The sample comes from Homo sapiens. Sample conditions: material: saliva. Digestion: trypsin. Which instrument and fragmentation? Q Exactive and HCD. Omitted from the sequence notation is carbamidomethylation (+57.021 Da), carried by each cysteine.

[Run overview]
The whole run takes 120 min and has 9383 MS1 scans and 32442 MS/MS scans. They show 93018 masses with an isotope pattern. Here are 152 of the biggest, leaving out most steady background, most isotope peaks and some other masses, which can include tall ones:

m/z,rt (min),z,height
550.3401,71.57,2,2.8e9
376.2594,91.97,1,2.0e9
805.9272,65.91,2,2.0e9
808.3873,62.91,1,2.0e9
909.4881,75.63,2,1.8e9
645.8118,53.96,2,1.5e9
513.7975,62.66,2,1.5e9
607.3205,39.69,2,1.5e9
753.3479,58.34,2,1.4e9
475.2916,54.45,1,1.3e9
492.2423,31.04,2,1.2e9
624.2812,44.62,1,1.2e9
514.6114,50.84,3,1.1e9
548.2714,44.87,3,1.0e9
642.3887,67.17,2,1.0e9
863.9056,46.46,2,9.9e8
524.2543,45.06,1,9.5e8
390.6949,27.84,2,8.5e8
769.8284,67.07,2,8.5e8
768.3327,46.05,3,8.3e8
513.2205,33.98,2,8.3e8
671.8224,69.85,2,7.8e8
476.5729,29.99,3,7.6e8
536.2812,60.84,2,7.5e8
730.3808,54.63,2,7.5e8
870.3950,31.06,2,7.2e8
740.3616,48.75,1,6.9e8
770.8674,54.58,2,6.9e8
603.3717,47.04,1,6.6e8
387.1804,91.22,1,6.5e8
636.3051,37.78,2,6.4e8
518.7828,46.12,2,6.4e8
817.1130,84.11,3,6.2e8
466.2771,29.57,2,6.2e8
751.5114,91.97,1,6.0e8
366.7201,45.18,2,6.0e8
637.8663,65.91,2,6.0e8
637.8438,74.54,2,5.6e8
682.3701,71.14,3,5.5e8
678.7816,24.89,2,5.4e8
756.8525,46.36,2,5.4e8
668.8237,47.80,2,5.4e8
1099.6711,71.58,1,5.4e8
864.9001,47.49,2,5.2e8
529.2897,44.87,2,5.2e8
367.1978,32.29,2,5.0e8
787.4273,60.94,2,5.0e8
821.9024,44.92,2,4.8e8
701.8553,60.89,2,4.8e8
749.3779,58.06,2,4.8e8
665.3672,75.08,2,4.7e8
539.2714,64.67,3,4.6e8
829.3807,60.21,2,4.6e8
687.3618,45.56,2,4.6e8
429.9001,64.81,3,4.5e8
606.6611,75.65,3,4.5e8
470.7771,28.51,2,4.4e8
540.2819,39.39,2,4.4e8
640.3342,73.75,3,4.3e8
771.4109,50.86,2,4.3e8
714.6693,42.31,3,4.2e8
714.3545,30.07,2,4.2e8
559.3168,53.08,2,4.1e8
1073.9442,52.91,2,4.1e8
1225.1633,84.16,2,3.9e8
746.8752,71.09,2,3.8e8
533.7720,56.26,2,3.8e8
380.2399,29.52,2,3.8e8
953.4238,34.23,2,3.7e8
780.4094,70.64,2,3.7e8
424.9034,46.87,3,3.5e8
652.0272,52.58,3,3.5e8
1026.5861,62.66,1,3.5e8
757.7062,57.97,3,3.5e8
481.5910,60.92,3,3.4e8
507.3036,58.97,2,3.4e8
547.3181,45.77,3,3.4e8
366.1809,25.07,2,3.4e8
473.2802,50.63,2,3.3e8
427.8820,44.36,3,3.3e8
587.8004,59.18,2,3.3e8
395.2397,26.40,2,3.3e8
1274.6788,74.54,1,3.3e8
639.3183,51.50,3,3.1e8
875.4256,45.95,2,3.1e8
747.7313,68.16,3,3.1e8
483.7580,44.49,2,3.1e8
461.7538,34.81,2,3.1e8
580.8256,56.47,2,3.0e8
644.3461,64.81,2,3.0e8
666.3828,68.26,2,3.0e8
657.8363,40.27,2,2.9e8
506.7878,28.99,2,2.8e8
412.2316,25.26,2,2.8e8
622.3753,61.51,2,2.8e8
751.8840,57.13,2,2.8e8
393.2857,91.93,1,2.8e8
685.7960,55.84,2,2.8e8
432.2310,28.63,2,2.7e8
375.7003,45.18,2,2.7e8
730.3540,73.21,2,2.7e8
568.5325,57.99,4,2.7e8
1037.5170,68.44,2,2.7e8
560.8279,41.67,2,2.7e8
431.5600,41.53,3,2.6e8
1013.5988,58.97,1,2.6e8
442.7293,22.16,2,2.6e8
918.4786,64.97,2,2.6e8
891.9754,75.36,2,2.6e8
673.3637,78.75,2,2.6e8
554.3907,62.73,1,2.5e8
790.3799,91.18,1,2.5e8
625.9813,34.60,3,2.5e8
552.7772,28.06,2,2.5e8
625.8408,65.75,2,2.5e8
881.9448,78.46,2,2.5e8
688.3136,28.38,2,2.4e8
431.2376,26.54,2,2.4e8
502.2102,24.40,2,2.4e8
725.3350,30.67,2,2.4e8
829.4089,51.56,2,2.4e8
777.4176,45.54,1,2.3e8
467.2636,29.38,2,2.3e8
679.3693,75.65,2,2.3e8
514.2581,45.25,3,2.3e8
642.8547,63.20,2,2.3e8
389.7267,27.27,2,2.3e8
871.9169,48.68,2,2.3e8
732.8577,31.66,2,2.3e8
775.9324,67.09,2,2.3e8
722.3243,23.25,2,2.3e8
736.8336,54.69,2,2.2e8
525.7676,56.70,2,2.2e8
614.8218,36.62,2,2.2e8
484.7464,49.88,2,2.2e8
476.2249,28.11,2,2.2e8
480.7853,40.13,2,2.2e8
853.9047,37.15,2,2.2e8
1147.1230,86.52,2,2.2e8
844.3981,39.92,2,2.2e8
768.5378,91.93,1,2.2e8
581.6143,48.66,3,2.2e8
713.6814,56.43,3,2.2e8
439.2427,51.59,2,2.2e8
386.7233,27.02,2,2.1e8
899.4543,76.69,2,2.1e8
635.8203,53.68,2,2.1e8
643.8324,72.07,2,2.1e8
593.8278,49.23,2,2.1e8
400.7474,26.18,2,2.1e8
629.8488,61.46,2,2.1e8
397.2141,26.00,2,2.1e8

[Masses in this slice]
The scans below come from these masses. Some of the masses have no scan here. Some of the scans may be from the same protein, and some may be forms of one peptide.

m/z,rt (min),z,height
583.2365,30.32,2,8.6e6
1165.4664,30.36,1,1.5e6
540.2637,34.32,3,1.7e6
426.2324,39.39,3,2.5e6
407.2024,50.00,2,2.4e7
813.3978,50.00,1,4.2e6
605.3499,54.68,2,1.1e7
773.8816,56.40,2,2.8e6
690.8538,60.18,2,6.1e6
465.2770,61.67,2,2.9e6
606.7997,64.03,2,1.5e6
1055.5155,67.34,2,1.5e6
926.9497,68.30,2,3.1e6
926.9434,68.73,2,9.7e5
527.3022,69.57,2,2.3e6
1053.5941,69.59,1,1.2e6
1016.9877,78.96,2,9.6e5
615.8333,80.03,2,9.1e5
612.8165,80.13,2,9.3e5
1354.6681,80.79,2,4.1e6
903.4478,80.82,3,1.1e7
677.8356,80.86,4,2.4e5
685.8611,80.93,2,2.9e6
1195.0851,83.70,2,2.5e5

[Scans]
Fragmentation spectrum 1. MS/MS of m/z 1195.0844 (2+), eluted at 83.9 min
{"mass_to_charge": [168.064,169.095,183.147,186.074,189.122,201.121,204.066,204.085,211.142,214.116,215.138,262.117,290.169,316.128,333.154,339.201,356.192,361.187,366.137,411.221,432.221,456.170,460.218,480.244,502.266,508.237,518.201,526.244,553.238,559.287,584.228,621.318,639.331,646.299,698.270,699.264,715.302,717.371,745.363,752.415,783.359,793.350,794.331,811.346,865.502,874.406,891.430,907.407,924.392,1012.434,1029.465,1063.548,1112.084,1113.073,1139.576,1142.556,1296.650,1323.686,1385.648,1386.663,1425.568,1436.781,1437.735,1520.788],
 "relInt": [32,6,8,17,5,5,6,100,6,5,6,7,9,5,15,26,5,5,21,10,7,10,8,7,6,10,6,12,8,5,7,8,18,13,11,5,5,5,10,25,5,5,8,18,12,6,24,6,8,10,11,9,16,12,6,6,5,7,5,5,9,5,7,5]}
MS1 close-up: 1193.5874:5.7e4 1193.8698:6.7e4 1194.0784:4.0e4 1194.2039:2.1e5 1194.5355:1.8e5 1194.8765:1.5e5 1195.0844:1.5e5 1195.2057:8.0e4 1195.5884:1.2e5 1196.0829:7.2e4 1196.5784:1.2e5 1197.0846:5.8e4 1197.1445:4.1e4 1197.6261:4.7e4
ID: FAPDNEQNILWGLPLQYGWQ
Estimated probability: 0.90
Not ruled out: none in contention
Source protein: Protein LEG1 homolog (LEG1, Q6P5S2)
Ion assignments: 891.430 [y7] | 333.154 [y2] | 1029.465 [b9] | 1012.434 [b9-NH3] | 553.238 [y4] | 1142.556 [b10] | 874.406 [y7-NH3] | 1386.663 [b12 isotope] | 316.128 [y2-NH3] | 1385.648 [b12]

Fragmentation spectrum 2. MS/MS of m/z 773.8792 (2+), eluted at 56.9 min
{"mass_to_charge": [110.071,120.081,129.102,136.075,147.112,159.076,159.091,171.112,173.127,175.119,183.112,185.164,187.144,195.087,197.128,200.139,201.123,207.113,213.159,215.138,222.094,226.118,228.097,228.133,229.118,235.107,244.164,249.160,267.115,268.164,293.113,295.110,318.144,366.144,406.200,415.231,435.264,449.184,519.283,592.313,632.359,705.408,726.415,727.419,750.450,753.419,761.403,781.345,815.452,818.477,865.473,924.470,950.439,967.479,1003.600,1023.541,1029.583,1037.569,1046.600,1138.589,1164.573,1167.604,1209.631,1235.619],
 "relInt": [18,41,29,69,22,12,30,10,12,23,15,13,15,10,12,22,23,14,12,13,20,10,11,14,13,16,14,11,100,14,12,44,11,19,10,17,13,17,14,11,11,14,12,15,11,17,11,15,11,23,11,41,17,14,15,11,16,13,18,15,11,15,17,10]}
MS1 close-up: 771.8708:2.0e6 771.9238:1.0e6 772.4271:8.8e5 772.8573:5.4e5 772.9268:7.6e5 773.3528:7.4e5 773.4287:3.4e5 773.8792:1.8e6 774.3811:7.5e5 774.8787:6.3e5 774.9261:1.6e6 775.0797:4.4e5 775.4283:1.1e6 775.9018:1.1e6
ID: no confident match

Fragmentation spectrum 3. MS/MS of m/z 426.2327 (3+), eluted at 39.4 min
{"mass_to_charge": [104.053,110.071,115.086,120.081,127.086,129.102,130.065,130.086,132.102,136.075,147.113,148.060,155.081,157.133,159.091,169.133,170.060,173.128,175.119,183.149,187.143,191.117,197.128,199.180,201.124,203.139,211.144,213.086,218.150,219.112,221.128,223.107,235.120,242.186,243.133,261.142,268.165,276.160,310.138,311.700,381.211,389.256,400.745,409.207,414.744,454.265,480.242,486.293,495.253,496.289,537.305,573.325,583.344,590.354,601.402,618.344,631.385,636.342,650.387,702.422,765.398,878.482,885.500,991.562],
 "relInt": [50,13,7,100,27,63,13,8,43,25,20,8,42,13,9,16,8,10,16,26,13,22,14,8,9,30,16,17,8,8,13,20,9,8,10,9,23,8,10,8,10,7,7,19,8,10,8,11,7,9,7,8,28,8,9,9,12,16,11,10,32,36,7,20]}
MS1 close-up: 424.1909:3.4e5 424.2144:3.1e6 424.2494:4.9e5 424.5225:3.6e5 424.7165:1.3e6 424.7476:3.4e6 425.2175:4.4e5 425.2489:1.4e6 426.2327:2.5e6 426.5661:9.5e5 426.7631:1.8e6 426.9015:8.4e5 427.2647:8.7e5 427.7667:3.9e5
ID: MGPLINRPHLE
Estimated probability: 0.99
Not ruled out: none in contention
Source protein: 4-trimethylaminobutyraldehyde dehydrogenase (ALDH9A1, P49189)
Ion assignments: 104.053 [imm M] | 878.482 [y7] | 765.398 [y6] | 991.562 [y8] | 110.071 [imm H] | 243.133 [y2-H2O] | 496.289 [y8^2] | 261.142 [y2] | 148.060 [y1] | 573.325 [y10^2] | 495.253 [y4]

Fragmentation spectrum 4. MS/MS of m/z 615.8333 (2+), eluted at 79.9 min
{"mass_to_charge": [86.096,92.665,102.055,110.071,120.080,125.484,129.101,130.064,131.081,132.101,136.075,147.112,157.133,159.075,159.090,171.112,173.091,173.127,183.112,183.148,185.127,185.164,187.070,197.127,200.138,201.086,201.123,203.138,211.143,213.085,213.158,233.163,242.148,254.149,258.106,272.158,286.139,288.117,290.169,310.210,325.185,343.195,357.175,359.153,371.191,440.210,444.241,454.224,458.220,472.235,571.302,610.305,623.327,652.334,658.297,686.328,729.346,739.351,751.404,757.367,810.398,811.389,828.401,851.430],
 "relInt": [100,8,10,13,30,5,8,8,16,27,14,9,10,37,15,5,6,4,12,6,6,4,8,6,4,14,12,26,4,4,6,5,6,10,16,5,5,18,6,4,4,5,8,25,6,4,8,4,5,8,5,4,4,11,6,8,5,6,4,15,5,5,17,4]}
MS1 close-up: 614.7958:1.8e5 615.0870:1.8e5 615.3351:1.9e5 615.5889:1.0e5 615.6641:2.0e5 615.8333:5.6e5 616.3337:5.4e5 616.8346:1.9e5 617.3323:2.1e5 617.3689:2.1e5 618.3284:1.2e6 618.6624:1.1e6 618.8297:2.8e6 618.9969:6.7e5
ID: TGEAIVDAALSAL
Estimated probability: 0.99
Not ruled out: none in contention
Source protein: Protein disulfide-isomerase A6 (PDIA6, Q15084)
Ion assignments: 86.096 [imm L/I] | 159.075 [b2] | 132.101 [y1] | 203.138 [y2] | 359.153 [b4] | 288.117 [b3] | 828.401 [b9] | 258.106 [GEA internal] | 131.081 [a2] | 757.367 [b8] | 201.086 [EA internal] | 201.123 [LS internal] | 183.112 [LS-H2O internal] | 102.055 [imm E] | 444.241 [a5] | 472.235 [b5] | 686.328 [b7] | 187.070 [GE internal] | 357.175 [VDAA internal] | 213.158 [IV internal] | 371.191 [GEAI internal] | 185.127 [y2-H2O] | 739.351 [b8-H2O] | 173.091 [EA-CO internal] | 290.169 [y3] | 810.398 [b9-H2O] | 272.158 [y3-H2O] | 286.139 [VDA internal] | 343.195 [AALS internal] | 571.302 [b6] | 185.164 [IV-CO internal] | 454.224 [b5-H2O] | 173.127 [LS-CO internal]

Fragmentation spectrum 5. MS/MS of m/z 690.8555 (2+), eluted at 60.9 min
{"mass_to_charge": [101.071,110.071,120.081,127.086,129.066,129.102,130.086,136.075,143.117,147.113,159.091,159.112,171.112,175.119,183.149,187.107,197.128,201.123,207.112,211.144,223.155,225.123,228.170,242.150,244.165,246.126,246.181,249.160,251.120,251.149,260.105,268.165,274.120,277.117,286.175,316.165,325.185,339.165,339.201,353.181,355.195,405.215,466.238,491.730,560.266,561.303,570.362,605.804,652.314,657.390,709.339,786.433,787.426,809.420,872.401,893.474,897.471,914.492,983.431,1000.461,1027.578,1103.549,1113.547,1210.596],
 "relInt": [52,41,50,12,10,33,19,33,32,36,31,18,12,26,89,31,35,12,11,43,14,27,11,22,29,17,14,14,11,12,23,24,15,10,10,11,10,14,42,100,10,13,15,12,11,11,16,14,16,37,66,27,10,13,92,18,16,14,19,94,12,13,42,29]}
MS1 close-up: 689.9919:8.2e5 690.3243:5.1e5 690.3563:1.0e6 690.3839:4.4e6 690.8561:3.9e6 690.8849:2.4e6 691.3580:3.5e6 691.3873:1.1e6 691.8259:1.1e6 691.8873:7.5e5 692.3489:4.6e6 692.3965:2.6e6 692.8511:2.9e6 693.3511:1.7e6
ID: GLPLQYGWQYR
Estimated probability: 0.99
Not ruled out: none in contention
Source protein: Protein LEG1 homolog (LEG1, Q6P5S2)
Ion assignments: 1000.461 [y7] | 872.401 [y6] | 709.339 [y5] | 101.071 [imm Q] | 339.201 [PLQ internal] | 1113.547 [y8] | 136.075 [imm Y] | 143.117 [a2] | 159.091 [imm W] | 1210.596 [y9] | 175.119 [y1] | 268.165 [b3] | 983.431 [y7-NH3] | 652.314 [y4] | 466.238 [y3] | 605.804 [y9^2] | 171.112 [b2]

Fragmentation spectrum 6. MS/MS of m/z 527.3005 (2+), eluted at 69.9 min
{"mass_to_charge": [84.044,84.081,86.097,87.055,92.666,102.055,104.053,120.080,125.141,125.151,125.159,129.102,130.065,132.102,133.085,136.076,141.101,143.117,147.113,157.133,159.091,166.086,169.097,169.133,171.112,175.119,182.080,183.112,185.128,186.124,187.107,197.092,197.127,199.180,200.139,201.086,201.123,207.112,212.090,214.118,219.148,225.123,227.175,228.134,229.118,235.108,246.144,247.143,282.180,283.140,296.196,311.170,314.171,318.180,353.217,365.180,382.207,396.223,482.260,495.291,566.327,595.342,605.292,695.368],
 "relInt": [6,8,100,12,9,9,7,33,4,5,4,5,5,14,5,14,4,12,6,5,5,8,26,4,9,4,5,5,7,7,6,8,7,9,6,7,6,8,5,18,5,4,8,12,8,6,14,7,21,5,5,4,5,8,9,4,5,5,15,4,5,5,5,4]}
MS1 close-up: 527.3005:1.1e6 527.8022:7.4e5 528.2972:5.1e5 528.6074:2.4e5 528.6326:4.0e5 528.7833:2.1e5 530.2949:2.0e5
ID: VNPALAELNL
Estimated probability: 0.99
Not ruled out: none in contention
Source protein: Ribonuclease inhibitor (RNH1, P13489)
Ion assignments: 86.097 [imm L/I] | 282.180 [PAL internal] | 214.118 [b2] | 482.260 [PALAE internal] | 132.102 [y1] | 246.144 [y2] | 228.134 [y2-H2O] | 87.055 [imm N] | 102.055 [imm E] | 353.217 [PALA internal] | 197.092 [b2-NH3] | 229.118 [y2-NH3] | 186.124 [a2] | 84.044 [imm E-H2O] | 283.140 [NPA internal] | 595.342 [PALAEL internal] | 396.223 [NPAL internal] | 382.207 [b4] | 566.327 [b6] | 314.171 [LAE internal] | 365.180 [b4-NH3] | 695.368 [b7] | 495.291 [b5] | 311.170 [b3]

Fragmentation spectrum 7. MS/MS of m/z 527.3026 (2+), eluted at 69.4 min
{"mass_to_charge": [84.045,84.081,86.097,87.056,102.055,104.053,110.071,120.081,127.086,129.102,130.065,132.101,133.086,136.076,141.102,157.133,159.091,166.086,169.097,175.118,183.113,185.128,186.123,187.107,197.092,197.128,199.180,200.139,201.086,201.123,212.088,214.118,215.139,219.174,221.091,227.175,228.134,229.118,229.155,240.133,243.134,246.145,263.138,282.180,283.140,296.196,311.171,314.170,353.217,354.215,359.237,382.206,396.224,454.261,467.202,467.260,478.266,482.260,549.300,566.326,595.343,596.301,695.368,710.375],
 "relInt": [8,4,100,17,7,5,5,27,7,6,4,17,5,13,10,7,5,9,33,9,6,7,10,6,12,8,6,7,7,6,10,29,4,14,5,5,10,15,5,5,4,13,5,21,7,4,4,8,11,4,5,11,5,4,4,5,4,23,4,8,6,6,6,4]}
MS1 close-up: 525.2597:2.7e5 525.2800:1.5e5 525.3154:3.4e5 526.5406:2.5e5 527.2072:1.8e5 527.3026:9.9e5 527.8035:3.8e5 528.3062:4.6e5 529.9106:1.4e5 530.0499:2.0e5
Same precursor as scan 6. Recurring here: that scan's b2, b3, b4, b6, b7, y1 and y2.
ID: VNPALAELNL
Estimated probability: 0.99
Not ruled out: none in contention
Source protein: Ribonuclease inhibitor (RNH1, P13489)
Ion assignments: 86.097 [imm L/I] | 214.118 [b2] | 482.260 [PALAE internal] | 282.180 [PAL internal] | 87.056 [imm N] | 132.101 [y1] | 229.118 [y2-NH3] | 246.145 [y2] | 197.092 [b2-NH3] | 353.217 [PALA internal] | 382.206 [b4] | 228.134 [y2-H2O] | 186.123 [a2] | 84.045 [imm E-H2O] | 314.170 [LAE internal] | 566.326 [b6] | 102.055 [imm E] | 283.140 [NPA internal] | 695.368 [b7] | 595.343 [PALAEL internal] | 396.224 [NPAL internal] | 549.300 [b6-NH3] | 478.266 [b5-NH3] | 311.171 [b3]

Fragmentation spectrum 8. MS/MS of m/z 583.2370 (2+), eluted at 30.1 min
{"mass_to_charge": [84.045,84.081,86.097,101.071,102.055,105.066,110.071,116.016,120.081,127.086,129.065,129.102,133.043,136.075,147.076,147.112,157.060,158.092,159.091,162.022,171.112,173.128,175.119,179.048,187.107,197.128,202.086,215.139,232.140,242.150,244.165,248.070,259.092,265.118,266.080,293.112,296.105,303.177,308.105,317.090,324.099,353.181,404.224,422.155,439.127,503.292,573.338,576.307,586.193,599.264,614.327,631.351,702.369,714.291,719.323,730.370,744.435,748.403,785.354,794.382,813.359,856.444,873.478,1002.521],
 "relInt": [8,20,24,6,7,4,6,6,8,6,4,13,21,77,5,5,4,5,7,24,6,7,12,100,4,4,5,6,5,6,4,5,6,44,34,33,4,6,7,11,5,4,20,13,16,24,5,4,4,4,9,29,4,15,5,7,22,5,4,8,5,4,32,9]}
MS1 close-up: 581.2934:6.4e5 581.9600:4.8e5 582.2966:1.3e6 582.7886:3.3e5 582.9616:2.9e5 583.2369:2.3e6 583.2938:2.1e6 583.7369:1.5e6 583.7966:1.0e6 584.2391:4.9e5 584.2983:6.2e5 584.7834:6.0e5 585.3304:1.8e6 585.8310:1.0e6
ID: KFCYDVSSC
Estimated probability: 0.99
Not ruled out: none in contention
Source protein: Protein LEG1 homolog (LEG1, Q6P5S2)
Ion assignments: 179.048 [y1] | 136.075 [imm Y] | 266.080 [y2] | 133.043 [imm C(cam)] | 84.081 [imm K-NH3] | 439.127 [CYD internal] | 714.291 [b5] | 120.081 [imm F] | 813.359 [b6] | 248.070 [y2-H2O] | 586.193 [FCYD internal] | 599.264 [b4]

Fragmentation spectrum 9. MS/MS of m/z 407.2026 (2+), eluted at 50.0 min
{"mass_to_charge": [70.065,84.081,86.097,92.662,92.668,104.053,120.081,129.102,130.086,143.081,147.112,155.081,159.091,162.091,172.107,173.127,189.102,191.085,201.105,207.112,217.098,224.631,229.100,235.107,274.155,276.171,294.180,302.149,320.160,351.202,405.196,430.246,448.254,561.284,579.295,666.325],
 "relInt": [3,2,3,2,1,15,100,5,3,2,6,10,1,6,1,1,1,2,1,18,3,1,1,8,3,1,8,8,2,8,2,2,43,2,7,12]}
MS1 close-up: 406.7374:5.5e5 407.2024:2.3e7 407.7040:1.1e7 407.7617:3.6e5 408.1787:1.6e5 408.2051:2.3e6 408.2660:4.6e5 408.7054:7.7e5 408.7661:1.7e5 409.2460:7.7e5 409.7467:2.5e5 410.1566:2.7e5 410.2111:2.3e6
ID: FSMPGFK
Estimated probability: 0.99
Not ruled out: none in contention
Source protein: Neuroblast differentiation-associated protein AHNAK (AHNAK, Q09666)
Ion assignments: 120.081 [imm F] | 448.254 [y4] | 207.112 [a2] | 104.053 [imm M] | 666.325 [y6] | 155.081 [PG internal] | 294.180 [y2] | 235.107 [b2] | 351.202 [y3] | 302.149 [PGF internal] | 579.295 [y5] | 147.112 [y1] | 129.102 [y1-H2O] | 70.065 [imm P] | 217.098 [b2-H2O] | 130.086 [y1-NH3] | 430.246 [y4-H2O] | 84.081 [imm K-NH3] | 276.171 [y2-H2O] | 224.631 [y4^2] | 201.105 [MP-CO internal] | 229.100 [MP internal]

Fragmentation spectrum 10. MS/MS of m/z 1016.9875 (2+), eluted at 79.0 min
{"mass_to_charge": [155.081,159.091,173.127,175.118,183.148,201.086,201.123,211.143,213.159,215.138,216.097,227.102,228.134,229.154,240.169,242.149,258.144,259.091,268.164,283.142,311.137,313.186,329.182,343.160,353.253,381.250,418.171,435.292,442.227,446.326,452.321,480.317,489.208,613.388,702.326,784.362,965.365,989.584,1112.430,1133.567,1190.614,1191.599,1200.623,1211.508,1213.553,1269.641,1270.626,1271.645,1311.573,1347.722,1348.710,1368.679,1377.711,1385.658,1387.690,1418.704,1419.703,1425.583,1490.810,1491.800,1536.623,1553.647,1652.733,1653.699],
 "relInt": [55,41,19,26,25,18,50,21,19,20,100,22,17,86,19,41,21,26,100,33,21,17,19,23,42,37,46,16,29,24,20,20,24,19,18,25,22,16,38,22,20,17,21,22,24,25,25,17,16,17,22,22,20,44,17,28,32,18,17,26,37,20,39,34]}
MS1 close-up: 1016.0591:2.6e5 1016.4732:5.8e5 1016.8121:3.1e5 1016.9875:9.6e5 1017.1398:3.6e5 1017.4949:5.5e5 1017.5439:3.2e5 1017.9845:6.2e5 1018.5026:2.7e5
ID: GPLLVQDVVFTDEMAHFD
Estimated probability: 0.99
Not ruled out: none in contention
Source protein: Catalase (CAT, P04040)
Ion assignments: 268.164 [b3] | 155.081 [b2] | 418.171 [y3] | 353.253 [a4] | 1652.733 [y14] | 1112.430 [y9] | 381.250 [b4] | 1536.623 [y13-NH3] | 442.227 [VQDV internal] | 489.208 [y4] | 343.160 [VQD internal] | 1211.508 [y10] | 965.365 [y8] | 452.321 [a5] | 480.317 [b5] | 1553.647 [y13] | 240.169 [a3] | 1425.583 [y12]

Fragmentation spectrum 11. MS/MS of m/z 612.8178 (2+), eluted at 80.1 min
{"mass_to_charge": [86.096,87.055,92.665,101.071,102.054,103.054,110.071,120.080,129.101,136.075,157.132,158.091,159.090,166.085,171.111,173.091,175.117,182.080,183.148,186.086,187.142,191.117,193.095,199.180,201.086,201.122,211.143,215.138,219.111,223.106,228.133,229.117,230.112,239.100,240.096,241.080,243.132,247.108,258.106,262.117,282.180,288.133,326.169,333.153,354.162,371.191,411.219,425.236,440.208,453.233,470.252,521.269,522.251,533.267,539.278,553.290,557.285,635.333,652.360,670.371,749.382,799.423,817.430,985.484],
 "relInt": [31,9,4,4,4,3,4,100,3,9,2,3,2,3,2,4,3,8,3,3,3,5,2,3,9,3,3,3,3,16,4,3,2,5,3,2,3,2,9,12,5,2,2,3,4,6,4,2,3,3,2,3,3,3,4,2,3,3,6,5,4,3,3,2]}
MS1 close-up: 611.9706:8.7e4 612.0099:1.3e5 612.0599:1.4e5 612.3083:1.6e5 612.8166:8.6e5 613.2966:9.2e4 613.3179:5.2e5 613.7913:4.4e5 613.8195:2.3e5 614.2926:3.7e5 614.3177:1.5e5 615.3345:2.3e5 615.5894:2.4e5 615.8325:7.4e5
ID: QEIVSLFNAFG
Estimated probability: 0.99
Not ruled out: none in contention
Source protein: ERO1-like protein alpha (ERO1A, Q96HE7)
Ion assignments: 120.080 [imm F] | 86.096 [imm L/I] | 223.106 [y2] | 262.117 [FN internal] | 87.055 [imm N] | 258.106 [b2] | 371.191 [b3] | 652.360 [b6-H2O] | 191.117 [AF-CO internal] | 670.371 [b6] | 539.278 [b5-H2O] | 354.162 [b3-NH3] | 101.071 [a1] | 102.054 [imm E] | 186.086 [NA internal] | 201.122 [SL internal] | 219.111 [AF internal] | 333.153 [FNA internal] | 240.096 [b2-H2O] | 243.132 [EI internal] | 453.233 [b4-NH3] | 158.091 [NA-CO internal] | 557.285 [b5] | 799.423 [b7-H2O] | 817.430 [b7] | 215.138 [EI-CO internal] | 985.484 [b9-NH3] | 470.252 [b4] | 241.080 [b2-NH3] | 230.112 [a2]

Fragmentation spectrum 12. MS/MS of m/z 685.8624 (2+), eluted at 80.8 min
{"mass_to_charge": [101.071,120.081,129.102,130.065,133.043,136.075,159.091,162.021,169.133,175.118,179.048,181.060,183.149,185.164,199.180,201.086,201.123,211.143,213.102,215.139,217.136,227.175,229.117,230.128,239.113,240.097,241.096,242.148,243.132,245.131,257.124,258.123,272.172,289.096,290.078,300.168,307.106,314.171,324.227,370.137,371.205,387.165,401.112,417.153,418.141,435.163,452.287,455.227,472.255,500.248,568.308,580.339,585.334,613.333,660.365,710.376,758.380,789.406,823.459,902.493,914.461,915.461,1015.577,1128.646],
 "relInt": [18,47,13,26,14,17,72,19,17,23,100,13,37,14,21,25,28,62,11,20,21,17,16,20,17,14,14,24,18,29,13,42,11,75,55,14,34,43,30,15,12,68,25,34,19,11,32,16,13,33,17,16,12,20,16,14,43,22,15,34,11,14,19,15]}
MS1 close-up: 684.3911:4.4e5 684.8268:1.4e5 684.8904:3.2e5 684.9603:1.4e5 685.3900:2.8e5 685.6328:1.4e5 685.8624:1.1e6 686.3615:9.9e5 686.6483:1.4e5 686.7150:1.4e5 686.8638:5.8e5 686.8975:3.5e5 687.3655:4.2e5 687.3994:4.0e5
ID: WAELLPLLQQC
Estimated probability: 0.99
Not ruled out: none in contention
Source protein: Ribonuclease inhibitor (RNH1, P13489)
Ion assignments: 179.048 [y1] | 289.096 [y2-H2O] | 159.091 [imm W] | 387.165 [b3] | 290.078 [y2-NH3] | 314.171 [AEL internal] | 758.380 [y6] | 258.123 [b2] | 307.106 [y2] | 417.153 [y3-H2O] | 500.248 [b4] | 452.287 [PLLQ internal] | 324.227 [LLP internal] | 230.128 [a2] | 613.333 [b5] | 418.141 [y3-NH3] | 101.071 [imm Q] | 580.339 [PLLQQ internal] | 133.043 [imm C(cam)] | 472.255 [a4] | 585.334 [a5] | 435.163 [y3]

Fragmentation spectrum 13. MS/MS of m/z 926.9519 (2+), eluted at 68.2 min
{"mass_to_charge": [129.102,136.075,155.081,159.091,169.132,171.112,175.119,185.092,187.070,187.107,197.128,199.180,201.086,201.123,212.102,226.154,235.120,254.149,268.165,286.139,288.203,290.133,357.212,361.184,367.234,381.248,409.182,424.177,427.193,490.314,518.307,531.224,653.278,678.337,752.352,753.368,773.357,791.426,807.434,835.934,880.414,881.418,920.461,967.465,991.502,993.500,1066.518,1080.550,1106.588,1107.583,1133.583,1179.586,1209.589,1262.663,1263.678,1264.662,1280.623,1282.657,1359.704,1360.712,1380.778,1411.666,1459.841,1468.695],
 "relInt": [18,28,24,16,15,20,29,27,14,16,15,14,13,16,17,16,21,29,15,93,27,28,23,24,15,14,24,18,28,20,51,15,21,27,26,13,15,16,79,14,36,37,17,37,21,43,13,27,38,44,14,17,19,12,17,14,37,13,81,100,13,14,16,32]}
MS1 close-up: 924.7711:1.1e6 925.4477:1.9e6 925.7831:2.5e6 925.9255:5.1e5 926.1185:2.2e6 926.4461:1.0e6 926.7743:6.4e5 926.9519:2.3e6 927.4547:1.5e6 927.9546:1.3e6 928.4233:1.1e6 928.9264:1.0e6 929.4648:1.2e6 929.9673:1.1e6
ID: LGDVGMAELCPGLLHPSS
Estimated probability: 0.99
Not ruled out: none in contention
Source protein: Ribonuclease inhibitor (RNH1, P13489)
Ion assignments: 286.139 [b3] | 807.434 [y8] | 518.307 [PGLLH internal] | 1280.623 [y12] | 967.465 [y9] | 1468.695 [y14] | 290.133 [y3] | 427.193 [y4] | 1080.550 [y10] | 409.182 [y4-H2O] | 171.112 [b2] | 1209.589 [y11] | 268.165 [PGL internal] | 381.248 [PGLL internal] | 1411.666 [y13]

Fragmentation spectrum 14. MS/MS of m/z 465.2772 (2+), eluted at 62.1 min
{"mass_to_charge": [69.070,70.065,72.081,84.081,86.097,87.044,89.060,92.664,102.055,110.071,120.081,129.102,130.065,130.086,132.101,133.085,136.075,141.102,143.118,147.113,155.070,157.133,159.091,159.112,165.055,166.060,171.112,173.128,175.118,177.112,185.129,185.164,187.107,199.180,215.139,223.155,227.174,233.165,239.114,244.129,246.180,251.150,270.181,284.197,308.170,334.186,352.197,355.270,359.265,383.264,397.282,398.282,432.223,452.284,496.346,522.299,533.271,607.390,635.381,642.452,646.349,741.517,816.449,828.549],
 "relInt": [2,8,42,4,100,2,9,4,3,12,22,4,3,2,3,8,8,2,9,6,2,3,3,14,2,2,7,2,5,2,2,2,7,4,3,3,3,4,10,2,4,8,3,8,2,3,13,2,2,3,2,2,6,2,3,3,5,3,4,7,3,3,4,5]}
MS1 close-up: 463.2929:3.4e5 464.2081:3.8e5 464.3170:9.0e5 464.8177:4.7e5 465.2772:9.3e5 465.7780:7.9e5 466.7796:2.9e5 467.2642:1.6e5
ID: LGILTHLY
Estimated probability: 0.80
Not ruled out: none in contention
Source protein: N-acetyl-D-glucosamine kinase (NAGK, Q9UJ70), if the peptide is right
Ion assignments: 86.097 [imm L/I] | 352.197 [LTH internal] | 110.071 [imm H] | 143.118 [a2] | 136.075 [imm Y] | 284.197 [b3] | 171.112 [b2] | 432.223 [y3] | 533.271 [y4] | 816.449 [y7] | 635.381 [b6] | 646.349 [y5] | 334.186 [LTH-H2O internal] | 607.390 [a6] | 397.282 [b4]

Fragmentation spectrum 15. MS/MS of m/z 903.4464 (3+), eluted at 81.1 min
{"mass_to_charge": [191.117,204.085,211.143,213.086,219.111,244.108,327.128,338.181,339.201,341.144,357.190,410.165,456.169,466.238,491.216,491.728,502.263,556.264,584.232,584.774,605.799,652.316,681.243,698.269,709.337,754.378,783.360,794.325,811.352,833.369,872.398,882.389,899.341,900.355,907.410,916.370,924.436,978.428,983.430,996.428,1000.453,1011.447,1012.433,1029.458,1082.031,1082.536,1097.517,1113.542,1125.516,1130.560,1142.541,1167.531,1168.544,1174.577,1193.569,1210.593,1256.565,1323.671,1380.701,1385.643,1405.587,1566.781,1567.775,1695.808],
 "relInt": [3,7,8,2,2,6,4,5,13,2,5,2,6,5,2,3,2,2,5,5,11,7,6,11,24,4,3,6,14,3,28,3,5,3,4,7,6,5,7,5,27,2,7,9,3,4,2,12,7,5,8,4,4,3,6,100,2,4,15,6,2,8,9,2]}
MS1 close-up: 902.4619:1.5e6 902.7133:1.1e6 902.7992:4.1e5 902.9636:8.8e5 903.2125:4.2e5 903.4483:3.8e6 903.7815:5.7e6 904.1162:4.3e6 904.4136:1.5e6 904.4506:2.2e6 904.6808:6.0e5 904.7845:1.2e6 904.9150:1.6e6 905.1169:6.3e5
Against scan 1, this peptide measures about 319.16 Da heavier. Shared peaks include that scan's b9, b10 and b12. Shifted by that mass: that scan's y2 to 652.316 (y4 here), y4 to 872.398 (y6 here), y7 to 1210.593 (y9 here).
ID: FAPDNEQNILWGLPLQYGWQYR
Estimated probability: 0.99
Not ruled out: none in contention
Source protein: Protein LEG1 homolog (LEG1, Q6P5S2)
Ion assignments: 1210.593 [y9] | 872.398 [y6] | 1000.453 [y7] | 709.337 [y5] | 1380.701 [y11] | 339.201 [PLQ internal] | 1113.542 [y8] | 605.799 [y9^2] | 698.269 [PDNEQN internal] | 1029.458 [b9] | 1567.775 [y12 isotope] | 1142.541 [b10] | 211.143 [LP internal] | 1566.781 [y12] | 983.430 [y7-NH3] | 916.370 [b8] | 1125.516 [b10-NH3] | 1012.433 [b9-NH3] | 652.316 [y4] | 244.108 [WG internal] | 456.169 [PDNE internal] | 1385.643 [b12] | 1193.569 [y9-NH3] | 466.238 [y3] | 1130.560 [y18-H2O^2] | 338.181 [y2] | 899.341 [b8-NH3] | 357.190 [LWG internal] | 1323.671 [y10] | 1082.536 [y17^2] | 327.128 [PDN internal] | 191.117 [a2] | 219.111 [b2] | 213.086 [PD internal] | 1011.447 [b9-H2O] | 502.263 [PLQY internal]

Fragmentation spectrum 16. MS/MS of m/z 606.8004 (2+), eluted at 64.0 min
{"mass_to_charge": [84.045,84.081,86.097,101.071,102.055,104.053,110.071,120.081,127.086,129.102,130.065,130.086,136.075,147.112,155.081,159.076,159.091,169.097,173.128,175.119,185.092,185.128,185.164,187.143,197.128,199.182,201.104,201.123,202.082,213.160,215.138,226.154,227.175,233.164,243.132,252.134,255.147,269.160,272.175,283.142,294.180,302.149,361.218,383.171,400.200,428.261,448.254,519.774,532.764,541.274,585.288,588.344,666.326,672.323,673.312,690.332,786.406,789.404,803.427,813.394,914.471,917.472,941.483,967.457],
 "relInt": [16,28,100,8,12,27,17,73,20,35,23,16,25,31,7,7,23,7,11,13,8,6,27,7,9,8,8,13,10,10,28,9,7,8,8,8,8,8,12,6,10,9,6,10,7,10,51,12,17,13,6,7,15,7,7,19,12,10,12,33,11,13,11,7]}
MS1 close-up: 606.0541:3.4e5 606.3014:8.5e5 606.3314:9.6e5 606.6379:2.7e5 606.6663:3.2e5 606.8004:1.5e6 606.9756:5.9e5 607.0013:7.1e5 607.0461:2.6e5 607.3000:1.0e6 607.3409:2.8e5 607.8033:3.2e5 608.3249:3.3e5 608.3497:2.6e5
ID: [+43.0058]-MPKFSMPGFK
Estimated probability: 0.45
Not ruled out: MPK[+43.0058]FSMPGFK - 0.40
Source protein: Neuroblast differentiation-associated protein AHNAK (AHNAK, Q09666)
Ion assignments for the first candidate: 120.081 [imm F] | 448.254 [y4] | 129.102 [y1-H2O] | 813.394 [y7] | 147.112 [y1] | 84.081 [imm K-NH3] | 104.053 [imm M] | 130.086 [y1-NH3] | 666.326 [y6] | 519.774 [y9^2] | 941.483 [y8] | 383.171 [b6^2] | 294.180 [y2] | 302.149 [PGF internal] | 400.200 [b3]

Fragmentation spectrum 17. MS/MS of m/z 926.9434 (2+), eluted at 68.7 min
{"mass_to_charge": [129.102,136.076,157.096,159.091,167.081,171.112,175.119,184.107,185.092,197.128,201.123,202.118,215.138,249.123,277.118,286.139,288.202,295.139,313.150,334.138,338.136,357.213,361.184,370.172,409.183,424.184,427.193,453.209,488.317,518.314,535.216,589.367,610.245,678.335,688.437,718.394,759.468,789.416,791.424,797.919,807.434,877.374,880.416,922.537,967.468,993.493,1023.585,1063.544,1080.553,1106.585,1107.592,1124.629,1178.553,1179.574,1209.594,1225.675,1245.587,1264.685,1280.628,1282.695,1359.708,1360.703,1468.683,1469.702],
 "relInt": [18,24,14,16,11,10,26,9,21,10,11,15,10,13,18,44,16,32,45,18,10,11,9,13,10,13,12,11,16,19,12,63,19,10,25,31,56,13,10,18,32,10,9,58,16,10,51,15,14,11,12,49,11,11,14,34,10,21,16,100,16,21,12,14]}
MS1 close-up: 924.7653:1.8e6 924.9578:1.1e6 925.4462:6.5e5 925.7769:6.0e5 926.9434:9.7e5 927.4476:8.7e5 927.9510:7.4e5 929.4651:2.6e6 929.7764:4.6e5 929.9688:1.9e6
The same precursor as scan 13. Recurring here: that scan's b3, y4, y8, y9, y10, y11, y12 and y14.
ID: LGDVGMAELCPGLLHPSS
Estimated probability: 0.90
Not ruled out: none in contention
Source protein: Ribonuclease inhibitor (RNH1, P13489)
Ion assignments: 286.139 [b3] | 807.434 [y8] | 967.468 [y9] | 1280.628 [y12] | 1209.594 [y11] | 1080.553 [y10] | 789.416 [y8-H2O] | 427.193 [y4] | 1468.683 [y14] | 409.183 [y4-H2O] | 171.112 [b2]

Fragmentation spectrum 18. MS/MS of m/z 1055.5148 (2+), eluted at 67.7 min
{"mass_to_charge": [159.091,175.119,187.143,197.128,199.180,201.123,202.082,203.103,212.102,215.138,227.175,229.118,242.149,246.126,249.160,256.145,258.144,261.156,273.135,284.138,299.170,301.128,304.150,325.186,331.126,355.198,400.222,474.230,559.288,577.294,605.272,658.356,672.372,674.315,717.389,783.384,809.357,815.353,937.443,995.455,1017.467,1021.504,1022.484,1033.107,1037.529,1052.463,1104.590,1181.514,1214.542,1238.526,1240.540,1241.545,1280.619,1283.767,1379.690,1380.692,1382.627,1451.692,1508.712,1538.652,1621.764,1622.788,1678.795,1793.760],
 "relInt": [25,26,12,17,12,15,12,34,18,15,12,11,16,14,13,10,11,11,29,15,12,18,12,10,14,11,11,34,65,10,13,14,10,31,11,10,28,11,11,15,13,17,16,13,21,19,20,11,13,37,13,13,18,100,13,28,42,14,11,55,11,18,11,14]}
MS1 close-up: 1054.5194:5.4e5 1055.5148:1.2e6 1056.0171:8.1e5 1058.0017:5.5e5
ID: SNELGDVGVHCVLQGLQTPS
Estimated probability: 0.65
Not ruled out: none in contention
Source protein: Ribonuclease inhibitor (RNH1, P13489), if the peptide is right
Ion assignments: 203.103 [y2] | 331.126 [b3] | 304.150 [y3] | 202.082 [b2] | 1508.712 [b14]

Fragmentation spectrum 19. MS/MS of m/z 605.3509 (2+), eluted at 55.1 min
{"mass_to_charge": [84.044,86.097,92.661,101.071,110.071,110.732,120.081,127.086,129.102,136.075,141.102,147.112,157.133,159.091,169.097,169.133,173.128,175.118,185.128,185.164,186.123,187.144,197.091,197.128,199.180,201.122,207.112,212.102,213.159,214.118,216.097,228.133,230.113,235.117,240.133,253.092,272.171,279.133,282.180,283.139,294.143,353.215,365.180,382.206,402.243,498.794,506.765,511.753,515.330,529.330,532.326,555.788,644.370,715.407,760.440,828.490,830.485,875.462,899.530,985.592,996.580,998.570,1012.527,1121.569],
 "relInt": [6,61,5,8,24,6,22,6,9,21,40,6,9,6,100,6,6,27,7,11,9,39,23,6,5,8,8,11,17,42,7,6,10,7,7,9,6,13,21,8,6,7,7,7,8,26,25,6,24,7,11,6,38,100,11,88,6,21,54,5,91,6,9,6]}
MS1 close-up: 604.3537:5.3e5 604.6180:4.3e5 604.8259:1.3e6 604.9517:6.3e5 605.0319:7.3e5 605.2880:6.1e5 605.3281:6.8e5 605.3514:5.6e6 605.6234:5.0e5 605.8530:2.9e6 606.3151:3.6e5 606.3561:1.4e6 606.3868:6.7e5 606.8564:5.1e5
Relative to scan 7, this peptide measures about 156.10 Da heavier. Shared peaks include scan 7's b2 and b4. Shifted by that mass: scan 7's y2 to 402.243 (y3 here).
ID: VNPALAELNLR
Estimated probability: 0.99
Not ruled out: none in contention
Source protein: Ribonuclease inhibitor (RNH1, P13489)
Ion assignments: 169.097 [PA internal] | 715.407 [y6] | 996.580 [y9] | 828.490 [y7] | 86.097 [imm L/I] | 899.530 [y8] | 214.118 [b2] | 141.102 [PA-CO internal] | 644.370 [y5] | 175.118 [y1] | 498.794 [y9^2] | 515.330 [y4] | 197.091 [b2-NH3] | 282.180 [PAL internal] | 212.102 [NP internal] | 157.133 [AL-CO internal] | 186.123 [a2] | 402.243 [y3] | 283.139 [NPA internal] | 382.206 [b4] | 365.180 [b4-NH3] | 353.215 [PALA internal] | 185.128 [AL internal] | 84.044 [imm E-H2O] | 294.143 [b3-NH3] | 228.133 [LN internal]

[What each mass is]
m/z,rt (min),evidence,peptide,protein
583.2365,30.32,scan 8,KFCYDVSSC,LEG1
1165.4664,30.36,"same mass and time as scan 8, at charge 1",KFCYDVSSC,LEG1
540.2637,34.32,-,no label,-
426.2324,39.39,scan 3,MGPLINRPHLE,ALDH9A1
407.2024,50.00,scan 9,FSMPGFK,AHNAK
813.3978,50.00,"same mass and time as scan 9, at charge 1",FSMPGFK,AHNAK
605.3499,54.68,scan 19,VNPALAELNLR,RNH1
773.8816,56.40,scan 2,no label,-
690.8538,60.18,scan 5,GLPLQYGWQYR,LEG1
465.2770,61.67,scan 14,LGILTHLY (uncertain),"NAGK, if the peptide is right"
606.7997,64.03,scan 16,[+43.0058]-MPKFSMPGFK (site uncertain),AHNAK
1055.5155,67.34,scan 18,SNELGDVGVHCVLQGLQTPS (uncertain),"RNH1, if the peptide is right"
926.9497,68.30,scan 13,LGDVGMAELCPGLLHPSS,RNH1
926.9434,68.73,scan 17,LGDVGMAELCPGLLHPSS,RNH1
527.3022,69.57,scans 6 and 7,VNPALAELNL,RNH1
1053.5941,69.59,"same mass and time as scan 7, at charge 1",VNPALAELNL,RNH1
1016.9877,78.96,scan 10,GPLLVQDVVFTDEMAHFD,CAT
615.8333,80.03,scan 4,TGEAIVDAALSAL,PDIA6
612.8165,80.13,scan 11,QEIVSLFNAFG,ERO1A
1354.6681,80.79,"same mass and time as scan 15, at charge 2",FAPDNEQNILWGLPLQYGWQYR,LEG1
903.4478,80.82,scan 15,FAPDNEQNILWGLPLQYGWQYR,LEG1
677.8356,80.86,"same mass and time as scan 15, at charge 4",FAPDNEQNILWGLPLQYGWQYR,LEG1
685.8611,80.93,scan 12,WAELLPLLQQC,RNH1
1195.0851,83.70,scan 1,FAPDNEQNILWGLPLQYGWQ,LEG1

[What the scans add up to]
- Scans 1, 5, 8 and 15: 4 peptides of Protein LEG1 homolog (LEG1, Q6P5S2). These scans cover residues 78-99 and 167-175 of its 330 residues.
- Scans 6, 7, 12, 13, 17 and 19: 4 peptides of Ribonuclease inhibitor (RNH1, P13489). These scans cover residues 20-30, 54-64 and 239-256 of its 461 residues. Scan 18 may belong here too.
- Scans 9 and 16: 2 peptides of Neuroblast differentiation-associated protein AHNAK (AHNAK, Q09666). These scans cover residues 882-891 of its 5890 residues.